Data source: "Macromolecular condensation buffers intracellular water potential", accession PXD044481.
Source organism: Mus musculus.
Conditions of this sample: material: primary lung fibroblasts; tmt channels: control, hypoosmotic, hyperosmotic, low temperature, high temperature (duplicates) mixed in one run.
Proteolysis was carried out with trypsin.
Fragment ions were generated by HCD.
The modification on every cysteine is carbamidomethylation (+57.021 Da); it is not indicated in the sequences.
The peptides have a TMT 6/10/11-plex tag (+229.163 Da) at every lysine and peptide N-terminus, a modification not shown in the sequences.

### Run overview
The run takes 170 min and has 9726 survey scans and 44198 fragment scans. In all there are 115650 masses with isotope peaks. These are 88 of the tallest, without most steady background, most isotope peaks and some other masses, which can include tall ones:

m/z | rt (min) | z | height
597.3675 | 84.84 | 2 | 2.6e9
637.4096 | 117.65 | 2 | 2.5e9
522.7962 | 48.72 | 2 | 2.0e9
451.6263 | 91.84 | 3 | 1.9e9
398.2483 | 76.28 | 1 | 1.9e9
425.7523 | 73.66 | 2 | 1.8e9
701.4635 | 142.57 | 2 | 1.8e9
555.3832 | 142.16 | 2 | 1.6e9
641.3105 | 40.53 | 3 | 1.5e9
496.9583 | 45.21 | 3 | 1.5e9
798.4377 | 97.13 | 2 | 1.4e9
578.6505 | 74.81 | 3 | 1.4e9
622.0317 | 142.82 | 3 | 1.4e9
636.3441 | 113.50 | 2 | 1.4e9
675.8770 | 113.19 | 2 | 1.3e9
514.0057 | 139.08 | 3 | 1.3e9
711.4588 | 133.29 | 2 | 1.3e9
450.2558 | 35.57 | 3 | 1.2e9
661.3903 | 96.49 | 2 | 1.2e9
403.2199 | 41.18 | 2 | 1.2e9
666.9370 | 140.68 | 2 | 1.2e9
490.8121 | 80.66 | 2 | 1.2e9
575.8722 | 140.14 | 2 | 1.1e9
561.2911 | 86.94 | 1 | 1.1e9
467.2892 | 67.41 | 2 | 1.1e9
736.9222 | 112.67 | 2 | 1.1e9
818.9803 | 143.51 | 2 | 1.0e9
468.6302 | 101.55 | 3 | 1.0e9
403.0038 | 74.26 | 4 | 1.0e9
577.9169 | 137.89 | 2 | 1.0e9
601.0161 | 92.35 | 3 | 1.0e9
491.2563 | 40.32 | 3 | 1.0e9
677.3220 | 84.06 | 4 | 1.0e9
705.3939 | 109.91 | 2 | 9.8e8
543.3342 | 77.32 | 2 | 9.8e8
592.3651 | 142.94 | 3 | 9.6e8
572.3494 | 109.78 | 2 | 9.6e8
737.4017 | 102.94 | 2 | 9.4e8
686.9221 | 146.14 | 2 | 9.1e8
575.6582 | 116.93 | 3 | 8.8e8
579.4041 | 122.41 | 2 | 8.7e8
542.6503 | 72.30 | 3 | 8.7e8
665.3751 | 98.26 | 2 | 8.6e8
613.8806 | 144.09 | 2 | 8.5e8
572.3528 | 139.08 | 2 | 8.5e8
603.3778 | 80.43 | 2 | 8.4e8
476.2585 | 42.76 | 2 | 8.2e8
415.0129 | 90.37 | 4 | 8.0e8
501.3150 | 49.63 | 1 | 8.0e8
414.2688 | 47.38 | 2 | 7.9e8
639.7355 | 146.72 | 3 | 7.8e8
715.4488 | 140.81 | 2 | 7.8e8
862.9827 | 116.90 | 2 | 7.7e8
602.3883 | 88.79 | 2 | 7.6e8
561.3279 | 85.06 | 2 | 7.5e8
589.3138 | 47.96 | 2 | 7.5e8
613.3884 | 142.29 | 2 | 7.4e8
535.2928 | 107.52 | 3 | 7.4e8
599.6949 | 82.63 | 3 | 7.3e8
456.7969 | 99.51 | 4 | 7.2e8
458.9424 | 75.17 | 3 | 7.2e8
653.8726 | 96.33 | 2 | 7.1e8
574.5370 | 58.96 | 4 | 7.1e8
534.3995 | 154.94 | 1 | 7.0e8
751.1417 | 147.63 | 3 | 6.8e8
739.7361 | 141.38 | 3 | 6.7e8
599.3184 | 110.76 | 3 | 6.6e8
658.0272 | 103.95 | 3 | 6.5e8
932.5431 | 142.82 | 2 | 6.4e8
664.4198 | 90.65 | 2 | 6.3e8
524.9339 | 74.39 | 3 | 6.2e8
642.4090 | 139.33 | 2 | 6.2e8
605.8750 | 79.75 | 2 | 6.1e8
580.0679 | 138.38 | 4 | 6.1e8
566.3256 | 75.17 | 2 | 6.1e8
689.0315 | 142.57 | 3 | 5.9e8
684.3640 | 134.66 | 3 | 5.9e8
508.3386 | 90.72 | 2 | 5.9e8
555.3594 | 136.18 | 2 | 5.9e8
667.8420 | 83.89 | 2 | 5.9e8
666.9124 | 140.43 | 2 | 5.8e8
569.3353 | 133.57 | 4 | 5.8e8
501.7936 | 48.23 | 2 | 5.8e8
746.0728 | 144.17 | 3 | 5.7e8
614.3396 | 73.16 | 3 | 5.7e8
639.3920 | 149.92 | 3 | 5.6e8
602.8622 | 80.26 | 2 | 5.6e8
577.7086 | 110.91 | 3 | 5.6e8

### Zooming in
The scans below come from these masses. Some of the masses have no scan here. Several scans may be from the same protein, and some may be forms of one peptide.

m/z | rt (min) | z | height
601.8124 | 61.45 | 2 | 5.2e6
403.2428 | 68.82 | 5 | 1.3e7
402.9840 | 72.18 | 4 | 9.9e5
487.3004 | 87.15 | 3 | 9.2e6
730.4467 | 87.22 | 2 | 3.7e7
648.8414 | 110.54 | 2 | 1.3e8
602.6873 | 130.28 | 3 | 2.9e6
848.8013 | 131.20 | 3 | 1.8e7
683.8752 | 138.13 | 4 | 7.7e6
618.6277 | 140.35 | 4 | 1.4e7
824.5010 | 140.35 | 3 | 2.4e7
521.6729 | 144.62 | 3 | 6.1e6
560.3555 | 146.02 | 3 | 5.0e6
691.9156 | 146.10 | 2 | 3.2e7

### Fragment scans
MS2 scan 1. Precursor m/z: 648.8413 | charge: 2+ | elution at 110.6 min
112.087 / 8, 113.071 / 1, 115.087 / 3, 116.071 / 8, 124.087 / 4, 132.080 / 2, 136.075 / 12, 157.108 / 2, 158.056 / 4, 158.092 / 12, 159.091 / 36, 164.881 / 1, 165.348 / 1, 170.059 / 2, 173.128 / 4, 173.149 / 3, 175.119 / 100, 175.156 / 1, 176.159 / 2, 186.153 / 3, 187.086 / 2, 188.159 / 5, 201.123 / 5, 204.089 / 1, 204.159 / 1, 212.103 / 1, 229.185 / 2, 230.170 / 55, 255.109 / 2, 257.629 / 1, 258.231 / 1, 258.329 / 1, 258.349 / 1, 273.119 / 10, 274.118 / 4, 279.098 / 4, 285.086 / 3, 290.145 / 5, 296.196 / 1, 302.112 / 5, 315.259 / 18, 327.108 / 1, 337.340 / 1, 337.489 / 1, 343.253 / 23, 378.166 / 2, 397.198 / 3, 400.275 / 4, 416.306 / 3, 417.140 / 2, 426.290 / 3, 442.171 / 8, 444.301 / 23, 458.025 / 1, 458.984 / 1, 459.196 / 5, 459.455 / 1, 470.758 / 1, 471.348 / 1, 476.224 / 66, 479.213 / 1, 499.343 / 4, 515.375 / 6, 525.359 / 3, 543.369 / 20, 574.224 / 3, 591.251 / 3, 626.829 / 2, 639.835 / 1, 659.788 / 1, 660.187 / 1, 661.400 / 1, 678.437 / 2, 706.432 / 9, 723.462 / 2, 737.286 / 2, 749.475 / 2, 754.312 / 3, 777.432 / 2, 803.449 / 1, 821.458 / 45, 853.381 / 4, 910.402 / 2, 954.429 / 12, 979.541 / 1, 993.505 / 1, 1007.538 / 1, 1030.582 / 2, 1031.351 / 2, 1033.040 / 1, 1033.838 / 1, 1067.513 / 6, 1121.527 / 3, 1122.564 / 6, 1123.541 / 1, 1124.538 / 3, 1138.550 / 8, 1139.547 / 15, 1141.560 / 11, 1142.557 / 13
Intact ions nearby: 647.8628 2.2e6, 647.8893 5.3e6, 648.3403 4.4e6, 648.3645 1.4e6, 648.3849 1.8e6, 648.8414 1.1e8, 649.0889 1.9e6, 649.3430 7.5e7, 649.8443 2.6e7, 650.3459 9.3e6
Matched peaks: y1 (175.119); y2 (290.145); y3 (476.224); y4 (591.251); y5 (754.312); y6 (853.381); y7 (954.429); b1 (343.253); b2 (444.301); b3 (543.369); b4 (706.432); b5 (821.458); b6 (1007.538); b7 (1122.564); y1-H2O (157.108); y1-NH3 (158.092); y2-NH3 (273.119); y3-NH3 (459.196); y4-NH3 (574.224); y5-NH3 (737.286); b2-H2O (426.290); b3-H2O (525.359); b5-H2O (803.449); a1 (315.259); a2 (416.306); a3 (515.375); a4 (678.437); a6 (979.541); parent-H2O++ (639.835); int TV-CO (173.128); int TV (201.123); int DW-CO (274.118); int YD (279.098); int DW (302.112); int VYD (378.166); int DWD (417.140); int TVYD (479.213); Imm-R-NH3 (112.087); Imm-Y (136.075); Imm-W (159.091); whole tag (230.170)
Peptide call: LTVYDWDR
Certainty: 99%
Also possible: none

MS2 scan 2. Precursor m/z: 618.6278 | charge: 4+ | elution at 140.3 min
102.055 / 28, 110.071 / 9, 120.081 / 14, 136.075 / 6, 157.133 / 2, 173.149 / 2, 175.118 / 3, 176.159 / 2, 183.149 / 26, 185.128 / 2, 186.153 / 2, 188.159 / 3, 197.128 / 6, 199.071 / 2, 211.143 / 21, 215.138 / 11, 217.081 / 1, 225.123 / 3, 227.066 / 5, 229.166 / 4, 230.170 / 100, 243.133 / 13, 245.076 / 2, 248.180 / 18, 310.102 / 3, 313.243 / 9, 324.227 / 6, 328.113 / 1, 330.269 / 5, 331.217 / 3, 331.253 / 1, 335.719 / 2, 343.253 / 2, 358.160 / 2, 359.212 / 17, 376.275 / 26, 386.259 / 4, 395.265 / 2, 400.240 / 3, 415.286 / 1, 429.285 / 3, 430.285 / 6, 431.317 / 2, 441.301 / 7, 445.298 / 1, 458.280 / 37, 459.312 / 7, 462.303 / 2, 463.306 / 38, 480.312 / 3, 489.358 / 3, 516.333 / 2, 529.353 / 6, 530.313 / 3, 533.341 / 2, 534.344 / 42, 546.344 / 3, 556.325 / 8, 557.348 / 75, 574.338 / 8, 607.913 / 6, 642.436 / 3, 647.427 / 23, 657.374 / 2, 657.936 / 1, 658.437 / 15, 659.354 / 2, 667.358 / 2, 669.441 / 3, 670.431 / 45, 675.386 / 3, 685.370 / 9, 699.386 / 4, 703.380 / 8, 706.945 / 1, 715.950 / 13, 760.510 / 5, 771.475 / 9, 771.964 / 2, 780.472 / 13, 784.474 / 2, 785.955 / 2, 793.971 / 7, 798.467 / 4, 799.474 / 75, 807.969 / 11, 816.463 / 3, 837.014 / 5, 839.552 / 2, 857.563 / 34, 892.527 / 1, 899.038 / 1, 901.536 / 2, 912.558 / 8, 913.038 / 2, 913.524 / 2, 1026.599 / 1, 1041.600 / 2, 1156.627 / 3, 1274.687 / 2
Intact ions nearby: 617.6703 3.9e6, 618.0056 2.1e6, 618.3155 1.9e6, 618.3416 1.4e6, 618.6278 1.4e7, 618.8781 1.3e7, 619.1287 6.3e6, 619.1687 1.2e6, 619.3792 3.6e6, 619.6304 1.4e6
Matched peaks: y1 (376.275); y2 (463.306); y3 (534.344); y4 (647.427); y5 (760.510); y6 (857.563); y6++ (429.285); y7++ (607.913); y8++ (658.437); y9++ (715.950); y10++ (780.472); y11++ (837.014); y12++ (901.536); b1 (359.212); b2 (458.280); b3 (557.348); b4 (670.431); b5 (799.474); b6 (912.558); b7 (1041.600); b8 (1156.627); b10++ (807.969); b12++ (913.038); y2-H2O (445.298); y3-H2O (516.333); y6-H2O (839.552); y9-H2O++ (706.945); y10-NH3++ (771.964); y12-H2O++ (892.527); a1 (331.217); a2 (430.285); a3 (529.353); a4 (642.436); a5 (771.475); int LA-CO (157.133); int PL-CO (183.149); int LA (185.128); int DT-H2O (199.071); int PL (211.143); int IE-CO (215.138); int DT (217.081); int IE-H2O (225.123); int ED-H2O (227.066); int IE (243.133); int ED (245.076); int PLL (324.227); int IED (358.160); int PLLA (395.265); int TK-CO (431.317); int TK-H2O (441.301); int TK (459.312); int DTK-H2O (556.325); int DTK (574.338); int EDTK (703.380); Imm-E (102.055); whole tag (230.170)
Peptide call: EVVIEIEDTKPLLASK
Certainty: 99%
Also possible: none

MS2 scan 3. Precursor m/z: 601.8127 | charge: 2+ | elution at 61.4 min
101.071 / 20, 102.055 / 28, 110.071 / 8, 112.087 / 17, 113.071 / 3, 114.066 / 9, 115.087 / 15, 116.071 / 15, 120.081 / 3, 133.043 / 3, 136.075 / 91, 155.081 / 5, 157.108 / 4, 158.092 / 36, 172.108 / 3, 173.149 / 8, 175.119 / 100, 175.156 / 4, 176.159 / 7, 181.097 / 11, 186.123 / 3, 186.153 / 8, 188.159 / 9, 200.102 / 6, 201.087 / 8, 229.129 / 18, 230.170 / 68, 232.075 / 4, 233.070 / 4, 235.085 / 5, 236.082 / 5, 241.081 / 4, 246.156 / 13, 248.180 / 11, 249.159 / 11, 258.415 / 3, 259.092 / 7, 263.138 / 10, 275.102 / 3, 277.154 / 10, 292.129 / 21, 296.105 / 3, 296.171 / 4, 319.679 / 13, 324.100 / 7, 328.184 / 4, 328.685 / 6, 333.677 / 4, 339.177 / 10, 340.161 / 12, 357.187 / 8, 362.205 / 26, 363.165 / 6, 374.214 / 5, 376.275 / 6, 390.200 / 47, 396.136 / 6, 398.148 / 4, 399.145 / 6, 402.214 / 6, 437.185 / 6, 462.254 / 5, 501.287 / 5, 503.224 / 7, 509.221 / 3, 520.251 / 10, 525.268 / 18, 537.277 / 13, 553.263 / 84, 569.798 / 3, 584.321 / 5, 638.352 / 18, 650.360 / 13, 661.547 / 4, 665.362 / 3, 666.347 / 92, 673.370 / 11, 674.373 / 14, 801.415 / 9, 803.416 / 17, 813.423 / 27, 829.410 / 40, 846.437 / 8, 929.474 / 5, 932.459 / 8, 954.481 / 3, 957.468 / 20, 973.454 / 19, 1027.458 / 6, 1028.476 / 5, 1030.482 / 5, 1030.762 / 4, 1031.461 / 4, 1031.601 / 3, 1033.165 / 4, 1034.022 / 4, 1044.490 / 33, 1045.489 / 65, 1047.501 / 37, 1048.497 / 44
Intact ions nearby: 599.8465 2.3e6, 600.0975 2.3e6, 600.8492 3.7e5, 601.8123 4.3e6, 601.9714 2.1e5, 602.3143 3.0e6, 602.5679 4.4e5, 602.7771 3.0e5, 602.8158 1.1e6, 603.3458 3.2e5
Matched peaks: y1 (175.119); y2 (246.156); y3 (374.214); y4 (537.277); y5 (650.360); y6 (813.423); b1 (390.200); b2 (553.263); b3 (666.347); b4 (829.410); b5 (957.468); y1-H2O (157.108); y1-NH3 (158.092); y2-NH3 (229.129); y3-NH3 (357.187); y4-NH3 (520.251); a1 (362.205); a2 (525.268); a3 (638.352); a4 (801.415); a5 (929.474); int QA-CO (172.108); int QA (200.102); int YI-CO (249.159); int YI (277.154); int YQ (292.129); int YQA (363.165); Imm-Q (101.071); Imm-R-NH3 (112.087); Imm-C(cam) (133.043); Imm-Y (136.075); whole tag (230.170)
Peptide call: CYIYQAR
Certainty: 95%
Also possible: CYLYQAR 5%
The sequence fits with Ile and with Leu.

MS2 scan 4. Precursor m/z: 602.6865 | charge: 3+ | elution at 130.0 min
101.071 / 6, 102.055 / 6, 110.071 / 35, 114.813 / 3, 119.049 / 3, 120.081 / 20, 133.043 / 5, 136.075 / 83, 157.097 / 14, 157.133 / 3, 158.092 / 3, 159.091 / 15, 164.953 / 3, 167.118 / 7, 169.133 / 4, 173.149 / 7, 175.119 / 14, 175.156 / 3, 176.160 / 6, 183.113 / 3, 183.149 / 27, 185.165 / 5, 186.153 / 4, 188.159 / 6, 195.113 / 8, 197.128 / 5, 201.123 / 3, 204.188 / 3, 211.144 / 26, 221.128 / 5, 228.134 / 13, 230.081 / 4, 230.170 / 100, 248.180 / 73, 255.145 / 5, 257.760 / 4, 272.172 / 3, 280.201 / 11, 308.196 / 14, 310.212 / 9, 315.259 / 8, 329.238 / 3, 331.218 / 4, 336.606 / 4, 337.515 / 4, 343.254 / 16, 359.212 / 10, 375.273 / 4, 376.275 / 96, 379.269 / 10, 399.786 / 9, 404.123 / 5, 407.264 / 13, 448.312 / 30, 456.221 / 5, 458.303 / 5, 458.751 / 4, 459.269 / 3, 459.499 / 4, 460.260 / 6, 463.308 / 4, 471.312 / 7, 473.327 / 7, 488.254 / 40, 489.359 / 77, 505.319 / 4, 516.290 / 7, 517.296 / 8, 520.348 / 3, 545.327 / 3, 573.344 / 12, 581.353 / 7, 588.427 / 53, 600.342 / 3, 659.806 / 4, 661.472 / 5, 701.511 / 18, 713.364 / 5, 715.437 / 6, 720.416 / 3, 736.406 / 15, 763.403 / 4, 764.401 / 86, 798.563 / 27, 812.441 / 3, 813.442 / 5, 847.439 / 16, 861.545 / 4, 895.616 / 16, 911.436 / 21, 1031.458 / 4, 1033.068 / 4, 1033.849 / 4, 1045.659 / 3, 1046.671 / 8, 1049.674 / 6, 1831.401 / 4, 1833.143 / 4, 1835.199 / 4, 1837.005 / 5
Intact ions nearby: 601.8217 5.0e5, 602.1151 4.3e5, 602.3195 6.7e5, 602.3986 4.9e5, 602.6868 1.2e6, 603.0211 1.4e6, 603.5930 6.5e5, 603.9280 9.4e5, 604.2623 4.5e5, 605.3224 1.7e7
Matched peaks: y1 (376.275); y2 (489.359); y3 (588.427); y4 (701.511); y5 (798.563); y5++ (399.786); y6 (895.616); y6++ (448.312); b1 (359.212); b2 (488.254); b4 (764.401); b5 (911.436); b5-CH4SO (847.439); a1 (331.218); a2 (460.260); a3 (573.344); a4 (736.406); parent-CH4SO+++ (581.353); int PP-CO (167.118); int PL-CO (183.149); int PP (195.113); int PL (211.144); int PPL (308.196); int PLV (310.212); int PPLV (407.264); int PPLVI (520.348); Imm-E (102.055); Imm-Y (136.075); whole tag (230.170)
Peptide call: EELYM[Oxidation]PPLVIK
Certainty: 99%
Also possible: none

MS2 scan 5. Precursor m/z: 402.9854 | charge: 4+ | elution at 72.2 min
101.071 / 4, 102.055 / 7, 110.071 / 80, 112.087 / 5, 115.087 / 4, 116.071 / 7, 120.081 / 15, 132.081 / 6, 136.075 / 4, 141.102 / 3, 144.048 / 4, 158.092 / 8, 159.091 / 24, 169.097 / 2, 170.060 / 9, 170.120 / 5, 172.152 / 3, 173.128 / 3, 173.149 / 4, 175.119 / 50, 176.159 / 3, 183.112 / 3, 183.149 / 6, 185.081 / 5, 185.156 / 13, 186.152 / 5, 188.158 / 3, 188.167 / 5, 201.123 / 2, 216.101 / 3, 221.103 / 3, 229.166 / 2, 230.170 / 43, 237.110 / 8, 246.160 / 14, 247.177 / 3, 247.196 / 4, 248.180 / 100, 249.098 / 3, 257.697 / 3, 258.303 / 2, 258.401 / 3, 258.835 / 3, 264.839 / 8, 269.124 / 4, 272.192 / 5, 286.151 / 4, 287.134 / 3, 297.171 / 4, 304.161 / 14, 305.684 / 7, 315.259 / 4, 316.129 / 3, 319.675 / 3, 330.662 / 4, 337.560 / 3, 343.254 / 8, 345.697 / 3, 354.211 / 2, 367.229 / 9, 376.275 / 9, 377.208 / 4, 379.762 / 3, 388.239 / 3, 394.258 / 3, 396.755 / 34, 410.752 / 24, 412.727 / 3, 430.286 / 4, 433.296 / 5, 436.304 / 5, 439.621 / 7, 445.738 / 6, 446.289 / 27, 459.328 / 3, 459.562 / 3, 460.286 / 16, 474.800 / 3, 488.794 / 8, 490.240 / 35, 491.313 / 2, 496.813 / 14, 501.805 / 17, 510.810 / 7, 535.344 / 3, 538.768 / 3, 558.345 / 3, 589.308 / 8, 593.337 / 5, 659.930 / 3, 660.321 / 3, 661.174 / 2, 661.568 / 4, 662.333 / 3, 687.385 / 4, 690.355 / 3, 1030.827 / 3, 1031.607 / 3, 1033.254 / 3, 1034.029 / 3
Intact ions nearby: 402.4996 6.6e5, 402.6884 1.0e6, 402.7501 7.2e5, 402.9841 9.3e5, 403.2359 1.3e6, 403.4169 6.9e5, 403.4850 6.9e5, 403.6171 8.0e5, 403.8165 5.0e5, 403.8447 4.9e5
Matched peaks: y1 (175.119); y2 (304.161); y3 (490.240); y4 (589.308); y5 (690.355); b1 (367.229); b3++ (305.684); b4++ (354.211); b5++ (410.752); b6++ (460.286); b7++ (510.810); y1-NH3 (158.092); y2-H2O (286.151); y2-NH3 (287.134); y3-NH3++ (237.110); b3-NH3 (593.337); b3-NH3++ (297.171); b4-NH3++ (345.697); b7-H2O++ (501.805); Imm-E (102.055); Imm-H (110.071); Imm-R-NH3 (112.087); Imm-W (159.091); whole tag (230.170)
Peptide call: HSRPIVTVWER
Certainty: 99%
Also possible: none

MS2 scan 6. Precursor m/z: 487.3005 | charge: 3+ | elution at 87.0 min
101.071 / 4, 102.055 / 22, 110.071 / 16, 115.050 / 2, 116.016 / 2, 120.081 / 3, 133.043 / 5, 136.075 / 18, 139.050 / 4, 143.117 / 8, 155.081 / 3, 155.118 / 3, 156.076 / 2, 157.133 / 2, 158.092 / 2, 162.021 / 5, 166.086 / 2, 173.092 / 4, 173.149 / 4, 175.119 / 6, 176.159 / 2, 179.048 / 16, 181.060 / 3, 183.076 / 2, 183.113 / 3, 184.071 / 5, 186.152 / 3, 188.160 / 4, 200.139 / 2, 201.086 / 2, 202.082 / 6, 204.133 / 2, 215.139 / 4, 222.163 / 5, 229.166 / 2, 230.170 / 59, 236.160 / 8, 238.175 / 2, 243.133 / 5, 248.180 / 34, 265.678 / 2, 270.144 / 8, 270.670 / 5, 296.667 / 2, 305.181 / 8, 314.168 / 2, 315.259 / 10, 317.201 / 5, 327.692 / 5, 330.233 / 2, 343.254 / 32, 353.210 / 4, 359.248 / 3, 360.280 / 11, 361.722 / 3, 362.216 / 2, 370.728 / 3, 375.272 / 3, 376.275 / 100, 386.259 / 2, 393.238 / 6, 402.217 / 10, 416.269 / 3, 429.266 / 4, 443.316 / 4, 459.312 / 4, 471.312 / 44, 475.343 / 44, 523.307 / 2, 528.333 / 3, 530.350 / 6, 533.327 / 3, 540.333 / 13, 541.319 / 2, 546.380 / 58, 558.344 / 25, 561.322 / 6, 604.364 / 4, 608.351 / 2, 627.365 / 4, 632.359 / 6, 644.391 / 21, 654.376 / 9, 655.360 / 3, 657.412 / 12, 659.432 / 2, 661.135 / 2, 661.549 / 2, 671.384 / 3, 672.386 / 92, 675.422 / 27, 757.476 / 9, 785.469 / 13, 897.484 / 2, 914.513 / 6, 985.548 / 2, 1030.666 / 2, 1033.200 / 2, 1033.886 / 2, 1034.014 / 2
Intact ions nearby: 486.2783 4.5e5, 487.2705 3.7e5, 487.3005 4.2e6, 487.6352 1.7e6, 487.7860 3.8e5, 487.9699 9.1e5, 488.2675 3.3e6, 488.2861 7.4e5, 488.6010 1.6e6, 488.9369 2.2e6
Matched peaks: y1 (376.275); y2 (475.343); y2++ (238.175); y3 (546.380); y4 (675.422); b1 (343.254); b2 (471.312); b3 (558.344); b4 (672.386); b5 (785.469); b6 (914.513); b7 (985.548); y1-NH3 (359.248); y4-H2O (657.412); b3-H2O (540.333); b3-NH3 (541.319); b4-H2O (654.376); b4-NH3 (655.360); b6-NH3 (897.484); a1 (315.259); a2 (443.316); a3 (530.350); a4 (644.391); a5 (757.476); int EA-CO (173.092); int EA-H2O (183.076); int SN-H2O (184.071); int EA (201.086); int SN (202.082); int IE-CO (215.139); int IE (243.133); int IEA (314.168); Imm-Q (101.071); Imm-E (102.055); whole tag (230.170)
Peptide call: LQSNIEAVK
Certainty: 99%
Also possible: none

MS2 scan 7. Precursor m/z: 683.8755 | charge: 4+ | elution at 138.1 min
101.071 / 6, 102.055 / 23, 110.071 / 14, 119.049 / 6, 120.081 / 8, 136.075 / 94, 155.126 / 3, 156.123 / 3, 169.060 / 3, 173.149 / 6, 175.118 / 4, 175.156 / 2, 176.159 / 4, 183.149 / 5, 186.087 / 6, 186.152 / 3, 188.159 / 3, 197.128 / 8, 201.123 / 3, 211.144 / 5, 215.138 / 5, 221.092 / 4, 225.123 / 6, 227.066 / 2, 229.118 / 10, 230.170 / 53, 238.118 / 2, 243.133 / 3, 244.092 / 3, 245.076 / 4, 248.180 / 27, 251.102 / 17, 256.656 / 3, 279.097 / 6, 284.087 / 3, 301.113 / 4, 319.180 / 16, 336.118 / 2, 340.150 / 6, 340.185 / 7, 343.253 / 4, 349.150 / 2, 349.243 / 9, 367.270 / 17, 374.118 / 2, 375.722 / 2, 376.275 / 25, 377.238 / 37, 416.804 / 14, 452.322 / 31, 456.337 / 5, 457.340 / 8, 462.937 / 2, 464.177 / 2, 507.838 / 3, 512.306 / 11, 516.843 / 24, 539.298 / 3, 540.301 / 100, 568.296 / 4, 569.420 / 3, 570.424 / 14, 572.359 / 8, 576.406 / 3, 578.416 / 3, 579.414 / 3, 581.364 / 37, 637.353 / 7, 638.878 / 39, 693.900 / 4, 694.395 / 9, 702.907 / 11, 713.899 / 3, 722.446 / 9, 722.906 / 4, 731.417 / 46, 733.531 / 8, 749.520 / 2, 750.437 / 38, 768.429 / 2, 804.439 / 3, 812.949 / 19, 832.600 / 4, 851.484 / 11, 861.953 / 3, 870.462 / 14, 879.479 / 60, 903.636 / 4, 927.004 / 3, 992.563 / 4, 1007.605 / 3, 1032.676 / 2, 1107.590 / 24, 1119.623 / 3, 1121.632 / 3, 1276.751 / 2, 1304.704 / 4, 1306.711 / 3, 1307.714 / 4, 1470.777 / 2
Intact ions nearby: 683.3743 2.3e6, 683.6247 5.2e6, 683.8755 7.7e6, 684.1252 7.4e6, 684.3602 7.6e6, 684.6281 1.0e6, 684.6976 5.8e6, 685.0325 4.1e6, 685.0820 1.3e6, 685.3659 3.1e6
Matched peaks: y1 (376.275); y2 (733.531); y2++ (367.270); y3 (832.600); y3++ (416.804); y4 (903.636); y4++ (452.322); y5 (1032.676); y5++ (516.843); y6++ (581.364); y7 (1276.751); y7++ (638.878); y8++ (702.907); y9++ (731.417); y10++ (812.949); y11++ (870.462); y12++ (927.004); b1 (377.238); b2 (540.301); b3 (637.353); b4 (750.437); b5 (879.479); b6 (992.563); b7 (1107.590); y5-H2O++ (507.838); y6-H2O++ (572.359); y8-H2O++ (693.900); y8-NH3++ (694.395); y9-NH3++ (722.906); y10-NH3++ (804.439); y11-NH3++ (861.953); a1 (349.243); a2 (512.306); a4 (722.446); a5 (851.484); int PL-CO (183.149); int GQ (186.087); int ID-CO (201.123); int PL (211.144); int LE-CO (215.138); int YG (221.092); int LE-H2O (225.123); int DE-H2O (227.066); int ID (229.118); int LE (243.133); int QD (244.092); int DE (245.076); int DY-CO (251.102); int DY (279.097); int GQD (301.113); int DYG (336.118); int PLE (340.185); int YGQ (349.150); int DEE (374.118); int DYGQ (464.177); int PLEID (568.296); Imm-Q (101.071); Imm-E (102.055); Imm-F (120.081); Imm-Y (136.075); whole tag (230.170)
Peptide call: FYPLEIDYGQDEEAVKK as its M+1 isotope
Certainty: 99%
Also possible: none

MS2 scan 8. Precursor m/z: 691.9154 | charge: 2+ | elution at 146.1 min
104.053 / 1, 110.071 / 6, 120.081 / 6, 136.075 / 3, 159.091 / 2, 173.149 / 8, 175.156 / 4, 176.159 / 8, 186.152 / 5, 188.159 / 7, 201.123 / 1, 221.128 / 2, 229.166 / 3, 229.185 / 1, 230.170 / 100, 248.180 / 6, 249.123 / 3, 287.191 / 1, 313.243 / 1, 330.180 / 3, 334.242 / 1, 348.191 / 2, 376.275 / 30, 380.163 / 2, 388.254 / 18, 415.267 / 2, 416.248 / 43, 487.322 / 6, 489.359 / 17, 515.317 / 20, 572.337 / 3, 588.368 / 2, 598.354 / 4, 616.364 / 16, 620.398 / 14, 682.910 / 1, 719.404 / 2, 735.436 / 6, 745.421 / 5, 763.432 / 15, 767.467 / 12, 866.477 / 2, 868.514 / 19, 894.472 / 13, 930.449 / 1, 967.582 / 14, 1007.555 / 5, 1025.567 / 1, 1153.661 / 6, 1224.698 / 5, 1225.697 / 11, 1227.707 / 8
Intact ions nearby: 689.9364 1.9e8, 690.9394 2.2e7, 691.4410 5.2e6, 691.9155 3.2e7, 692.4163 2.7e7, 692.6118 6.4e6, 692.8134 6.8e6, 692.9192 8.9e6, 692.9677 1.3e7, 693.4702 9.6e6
Matched peaks: y1 (376.275); y2 (489.359); y3 (620.398); y4 (767.467); y5 (868.514); y6 (967.582); b1 (416.248); b2 (515.317); b3 (616.364); b4 (763.432); b5 (894.472); b6 (1007.555); b3-H2O (598.354); b4-H2O (745.421); a1 (388.254); a2 (487.322); a3 (588.368); a4 (735.436); a5 (866.477); parent-H2O++ (682.910); int VT (201.123); int TF-CO (221.128); int TF (249.123); int VTF-H2O (330.180); int VTF (348.191); int TFM (380.163); Imm-M (104.053); Imm-F (120.081); Imm-W (159.091); whole tag (230.170)
Peptide call: WVTFMLK
Certainty: 99%
Also possible: none

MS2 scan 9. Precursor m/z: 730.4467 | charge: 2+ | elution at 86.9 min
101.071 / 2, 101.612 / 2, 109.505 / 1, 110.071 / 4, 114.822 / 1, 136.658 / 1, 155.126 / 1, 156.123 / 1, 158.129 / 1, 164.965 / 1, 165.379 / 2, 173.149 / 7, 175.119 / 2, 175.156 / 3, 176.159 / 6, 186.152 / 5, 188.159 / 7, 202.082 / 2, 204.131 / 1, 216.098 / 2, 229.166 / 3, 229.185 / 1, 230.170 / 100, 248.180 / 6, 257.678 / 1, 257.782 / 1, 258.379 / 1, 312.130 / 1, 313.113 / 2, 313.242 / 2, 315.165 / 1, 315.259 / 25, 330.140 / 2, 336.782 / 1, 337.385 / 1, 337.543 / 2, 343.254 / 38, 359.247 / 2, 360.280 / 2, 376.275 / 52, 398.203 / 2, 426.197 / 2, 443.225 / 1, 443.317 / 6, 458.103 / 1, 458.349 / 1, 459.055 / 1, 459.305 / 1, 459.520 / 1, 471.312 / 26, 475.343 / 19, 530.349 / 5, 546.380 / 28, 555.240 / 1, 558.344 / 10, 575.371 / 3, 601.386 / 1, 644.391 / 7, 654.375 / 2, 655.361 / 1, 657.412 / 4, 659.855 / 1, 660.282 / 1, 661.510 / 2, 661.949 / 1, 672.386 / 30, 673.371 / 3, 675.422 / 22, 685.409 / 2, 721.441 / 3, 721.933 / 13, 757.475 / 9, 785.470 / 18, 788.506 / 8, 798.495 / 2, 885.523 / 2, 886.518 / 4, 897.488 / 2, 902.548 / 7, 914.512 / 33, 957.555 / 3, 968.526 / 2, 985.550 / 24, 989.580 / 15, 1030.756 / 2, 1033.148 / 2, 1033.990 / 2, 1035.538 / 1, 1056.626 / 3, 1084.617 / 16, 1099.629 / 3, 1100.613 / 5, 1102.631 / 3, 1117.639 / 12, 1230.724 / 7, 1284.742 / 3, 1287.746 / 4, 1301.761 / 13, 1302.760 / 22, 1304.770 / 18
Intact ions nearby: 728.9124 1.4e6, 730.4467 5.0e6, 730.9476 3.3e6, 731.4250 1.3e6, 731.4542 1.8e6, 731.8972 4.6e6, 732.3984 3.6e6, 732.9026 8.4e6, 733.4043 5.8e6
Same neutral mass as scan 6, in a different charge state and at about the same time. Shared peaks include that scan's b4, b5, b6, b7, y1, y2, y3 and y4.
Matched peaks: y1 (376.275); y2 (475.343); y3 (546.380); y4 (675.422); y5 (788.506); y6 (902.548); y7 (989.580); y8 (1117.639); b1 (343.254); b2 (471.312); b3 (558.344); b4 (672.386); b5 (785.470); b6 (914.512); b7 (985.550); b8 (1084.617); y1-NH3 (359.247); y4-H2O (657.412); y6-NH3 (885.523); y8-H2O (1099.629); y8-NH3 (1100.613); b4-H2O (654.375); b4-NH3 (655.361); b6-NH3 (897.488); b7-NH3 (968.526); a1 (315.259); a2 (443.317); a3 (530.349); a4 (644.391); a5 (757.475); a6 (886.518); a7 (957.555); a8 (1056.626); parent-H2O++ (721.441); parent-NH3++ (721.933); int SN (202.082); int QS (216.098); int QSN-H2O (312.130); int SNI (315.165); int QSN (330.140); int QSNI (443.225); Imm-Q (101.071); whole tag (230.170)
Peptide call: LQSNIEAVK
Certainty: 99%
Also possible: none

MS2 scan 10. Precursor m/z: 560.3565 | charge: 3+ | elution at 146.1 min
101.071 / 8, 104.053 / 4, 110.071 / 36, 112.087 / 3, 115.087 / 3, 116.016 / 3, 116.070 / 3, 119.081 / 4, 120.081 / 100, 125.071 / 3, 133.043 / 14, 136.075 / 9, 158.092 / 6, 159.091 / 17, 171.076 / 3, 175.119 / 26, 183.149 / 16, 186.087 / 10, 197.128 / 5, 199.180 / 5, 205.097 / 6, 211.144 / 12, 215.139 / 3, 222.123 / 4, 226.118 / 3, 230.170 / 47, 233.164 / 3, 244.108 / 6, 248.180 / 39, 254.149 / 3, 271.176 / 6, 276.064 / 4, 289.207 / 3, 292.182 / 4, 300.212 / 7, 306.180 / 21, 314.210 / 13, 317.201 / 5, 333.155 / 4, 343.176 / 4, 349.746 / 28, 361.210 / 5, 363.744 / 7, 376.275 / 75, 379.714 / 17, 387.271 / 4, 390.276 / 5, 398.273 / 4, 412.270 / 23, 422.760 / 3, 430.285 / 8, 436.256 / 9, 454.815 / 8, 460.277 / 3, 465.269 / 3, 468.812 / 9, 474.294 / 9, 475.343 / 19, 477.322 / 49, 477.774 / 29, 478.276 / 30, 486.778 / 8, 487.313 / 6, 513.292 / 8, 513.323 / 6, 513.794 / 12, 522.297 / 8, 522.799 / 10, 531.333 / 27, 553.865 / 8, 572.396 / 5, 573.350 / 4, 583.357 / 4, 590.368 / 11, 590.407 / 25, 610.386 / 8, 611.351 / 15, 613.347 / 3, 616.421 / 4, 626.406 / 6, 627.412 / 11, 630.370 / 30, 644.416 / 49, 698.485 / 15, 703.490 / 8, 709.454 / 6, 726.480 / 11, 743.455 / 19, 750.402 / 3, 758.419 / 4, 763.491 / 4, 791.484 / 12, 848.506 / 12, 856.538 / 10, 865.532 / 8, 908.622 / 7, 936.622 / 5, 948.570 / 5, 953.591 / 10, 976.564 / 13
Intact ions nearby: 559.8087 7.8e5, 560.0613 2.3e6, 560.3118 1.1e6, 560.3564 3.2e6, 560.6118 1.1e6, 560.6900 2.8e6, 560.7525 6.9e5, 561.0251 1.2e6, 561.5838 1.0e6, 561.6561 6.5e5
Matched peaks: y1 (175.119); y3 (387.271); y4 (573.350); y5 (630.370); y6 (743.455); y7 (856.538); y8 (953.591); b4 (627.412); b4++ (314.210); b5 (726.480); b5++ (363.744); b6++ (412.270); b7 (936.622); b7++ (468.812); b9++ (553.865); y1-NH3 (158.092); y2-NH3 (271.176); y5-NH3 (613.347); b4-NH3 (610.386); b5-NH3 (709.454); a5 (698.485); a7 (908.622); Imm-R-NH3 (112.087); Imm-W (159.091); whole tag (230.170)
Peptide call: RLAGVPLIGWVLR
Certainty: 90%
Also possible: none
Probably co-isolated: SLTLFGQLLTK, charge 3, m/z 560.36; its peaks: y1 (376.275); b2 (430.285); y2 (477.322); b3 (531.333); y3 (590.407); b4 (644.416); y4 (703.490); b5 (791.484); b6 (848.506); b7 (976.564)

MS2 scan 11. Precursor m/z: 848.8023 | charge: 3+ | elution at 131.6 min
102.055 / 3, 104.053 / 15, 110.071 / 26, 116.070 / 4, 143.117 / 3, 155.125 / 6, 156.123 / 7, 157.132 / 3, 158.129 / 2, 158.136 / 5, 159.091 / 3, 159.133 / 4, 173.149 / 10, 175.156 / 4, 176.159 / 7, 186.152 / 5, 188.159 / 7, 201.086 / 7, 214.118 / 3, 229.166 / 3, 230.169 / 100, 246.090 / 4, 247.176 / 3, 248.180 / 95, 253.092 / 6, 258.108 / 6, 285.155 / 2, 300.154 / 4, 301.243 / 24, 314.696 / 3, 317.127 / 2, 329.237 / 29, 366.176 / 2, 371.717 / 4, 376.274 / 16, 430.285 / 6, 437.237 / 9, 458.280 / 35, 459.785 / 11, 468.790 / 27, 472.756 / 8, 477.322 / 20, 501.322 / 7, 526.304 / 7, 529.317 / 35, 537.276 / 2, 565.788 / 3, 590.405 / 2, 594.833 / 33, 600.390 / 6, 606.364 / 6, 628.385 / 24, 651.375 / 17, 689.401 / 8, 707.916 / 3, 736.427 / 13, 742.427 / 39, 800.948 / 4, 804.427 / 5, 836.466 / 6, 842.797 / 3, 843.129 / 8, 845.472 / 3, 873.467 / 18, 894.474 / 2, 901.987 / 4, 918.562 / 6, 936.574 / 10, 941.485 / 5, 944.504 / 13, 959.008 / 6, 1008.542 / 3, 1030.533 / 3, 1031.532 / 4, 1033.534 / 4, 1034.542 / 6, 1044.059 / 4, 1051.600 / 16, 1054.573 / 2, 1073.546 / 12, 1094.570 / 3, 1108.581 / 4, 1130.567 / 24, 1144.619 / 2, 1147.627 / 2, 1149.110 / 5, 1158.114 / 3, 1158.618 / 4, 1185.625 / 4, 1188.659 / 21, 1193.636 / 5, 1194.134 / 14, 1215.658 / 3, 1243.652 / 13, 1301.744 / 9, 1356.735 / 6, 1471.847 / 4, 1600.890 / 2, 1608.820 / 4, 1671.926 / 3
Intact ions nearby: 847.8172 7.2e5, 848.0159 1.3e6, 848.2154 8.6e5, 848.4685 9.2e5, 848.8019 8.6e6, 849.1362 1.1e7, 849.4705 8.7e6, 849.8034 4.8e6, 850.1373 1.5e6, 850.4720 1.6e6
Matched peaks: y8 (873.467); y10 (1158.618); y16++ (901.987); y17++ (959.008); y18++ (1008.542); y19++ (1044.059); b2 (458.280); b3 (529.317); b4 (628.385); b5 (742.427); b13 (1671.926); b13++ (836.466); y3-H2O (300.154); a2 (430.285); a3 (501.322); a4 (600.390); parent-H2O+++ (842.797); parent-NH3+++ (843.129); int AVN (285.155); Imm-E (102.055); Imm-M (104.053); whole tag (230.169)
Peptide call: LDAVNTLLVM[Oxidation]AERLQSNIEAV
Certainty: 55%
Also possible: something unlisted 45%

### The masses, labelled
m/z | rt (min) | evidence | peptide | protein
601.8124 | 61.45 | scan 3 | CYIYQAR | Myof (or a close relative)
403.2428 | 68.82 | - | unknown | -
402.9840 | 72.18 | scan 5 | HSRPIVTVWER | Rprd1a
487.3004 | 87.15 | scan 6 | LQSNIEAVK | Myof
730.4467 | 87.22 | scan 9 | LQSNIEAVK | Myof
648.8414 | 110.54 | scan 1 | LTVYDWDR | Myof
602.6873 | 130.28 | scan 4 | EELYM[Oxidation]PPLVIK | Myof
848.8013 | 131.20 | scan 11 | LDAVNTLLVM[Oxidation]AERLQSNIEAV (uncertain) | Myof, if the peptide is right
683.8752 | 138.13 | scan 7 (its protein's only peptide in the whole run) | FYPLEIDYGQDEEAVKK as its M+1 isotope | Parp1 (rests on one peptide)
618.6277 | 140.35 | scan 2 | EVVIEIEDTKPLLASK | Myof
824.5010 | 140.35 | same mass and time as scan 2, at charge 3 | EVVIEIEDTKPLLASK | Myof
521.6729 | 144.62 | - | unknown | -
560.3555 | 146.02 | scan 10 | RLAGVPLIGWVLR | Cmas
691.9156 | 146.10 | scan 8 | WVTFMLK | Myof

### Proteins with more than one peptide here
- Scans 1, 2, 3, 4, 6, 8 and 9: 6 peptides of Myoferlin (Myof, Q69ZN7). These scans cover residues 357-363, 440-447, 654-662, 1130-1136, 1353-1363 and 1414-1429 of its 2048 residues. 1 of the peptides could also come from a close relative. Scan 11 may belong here too.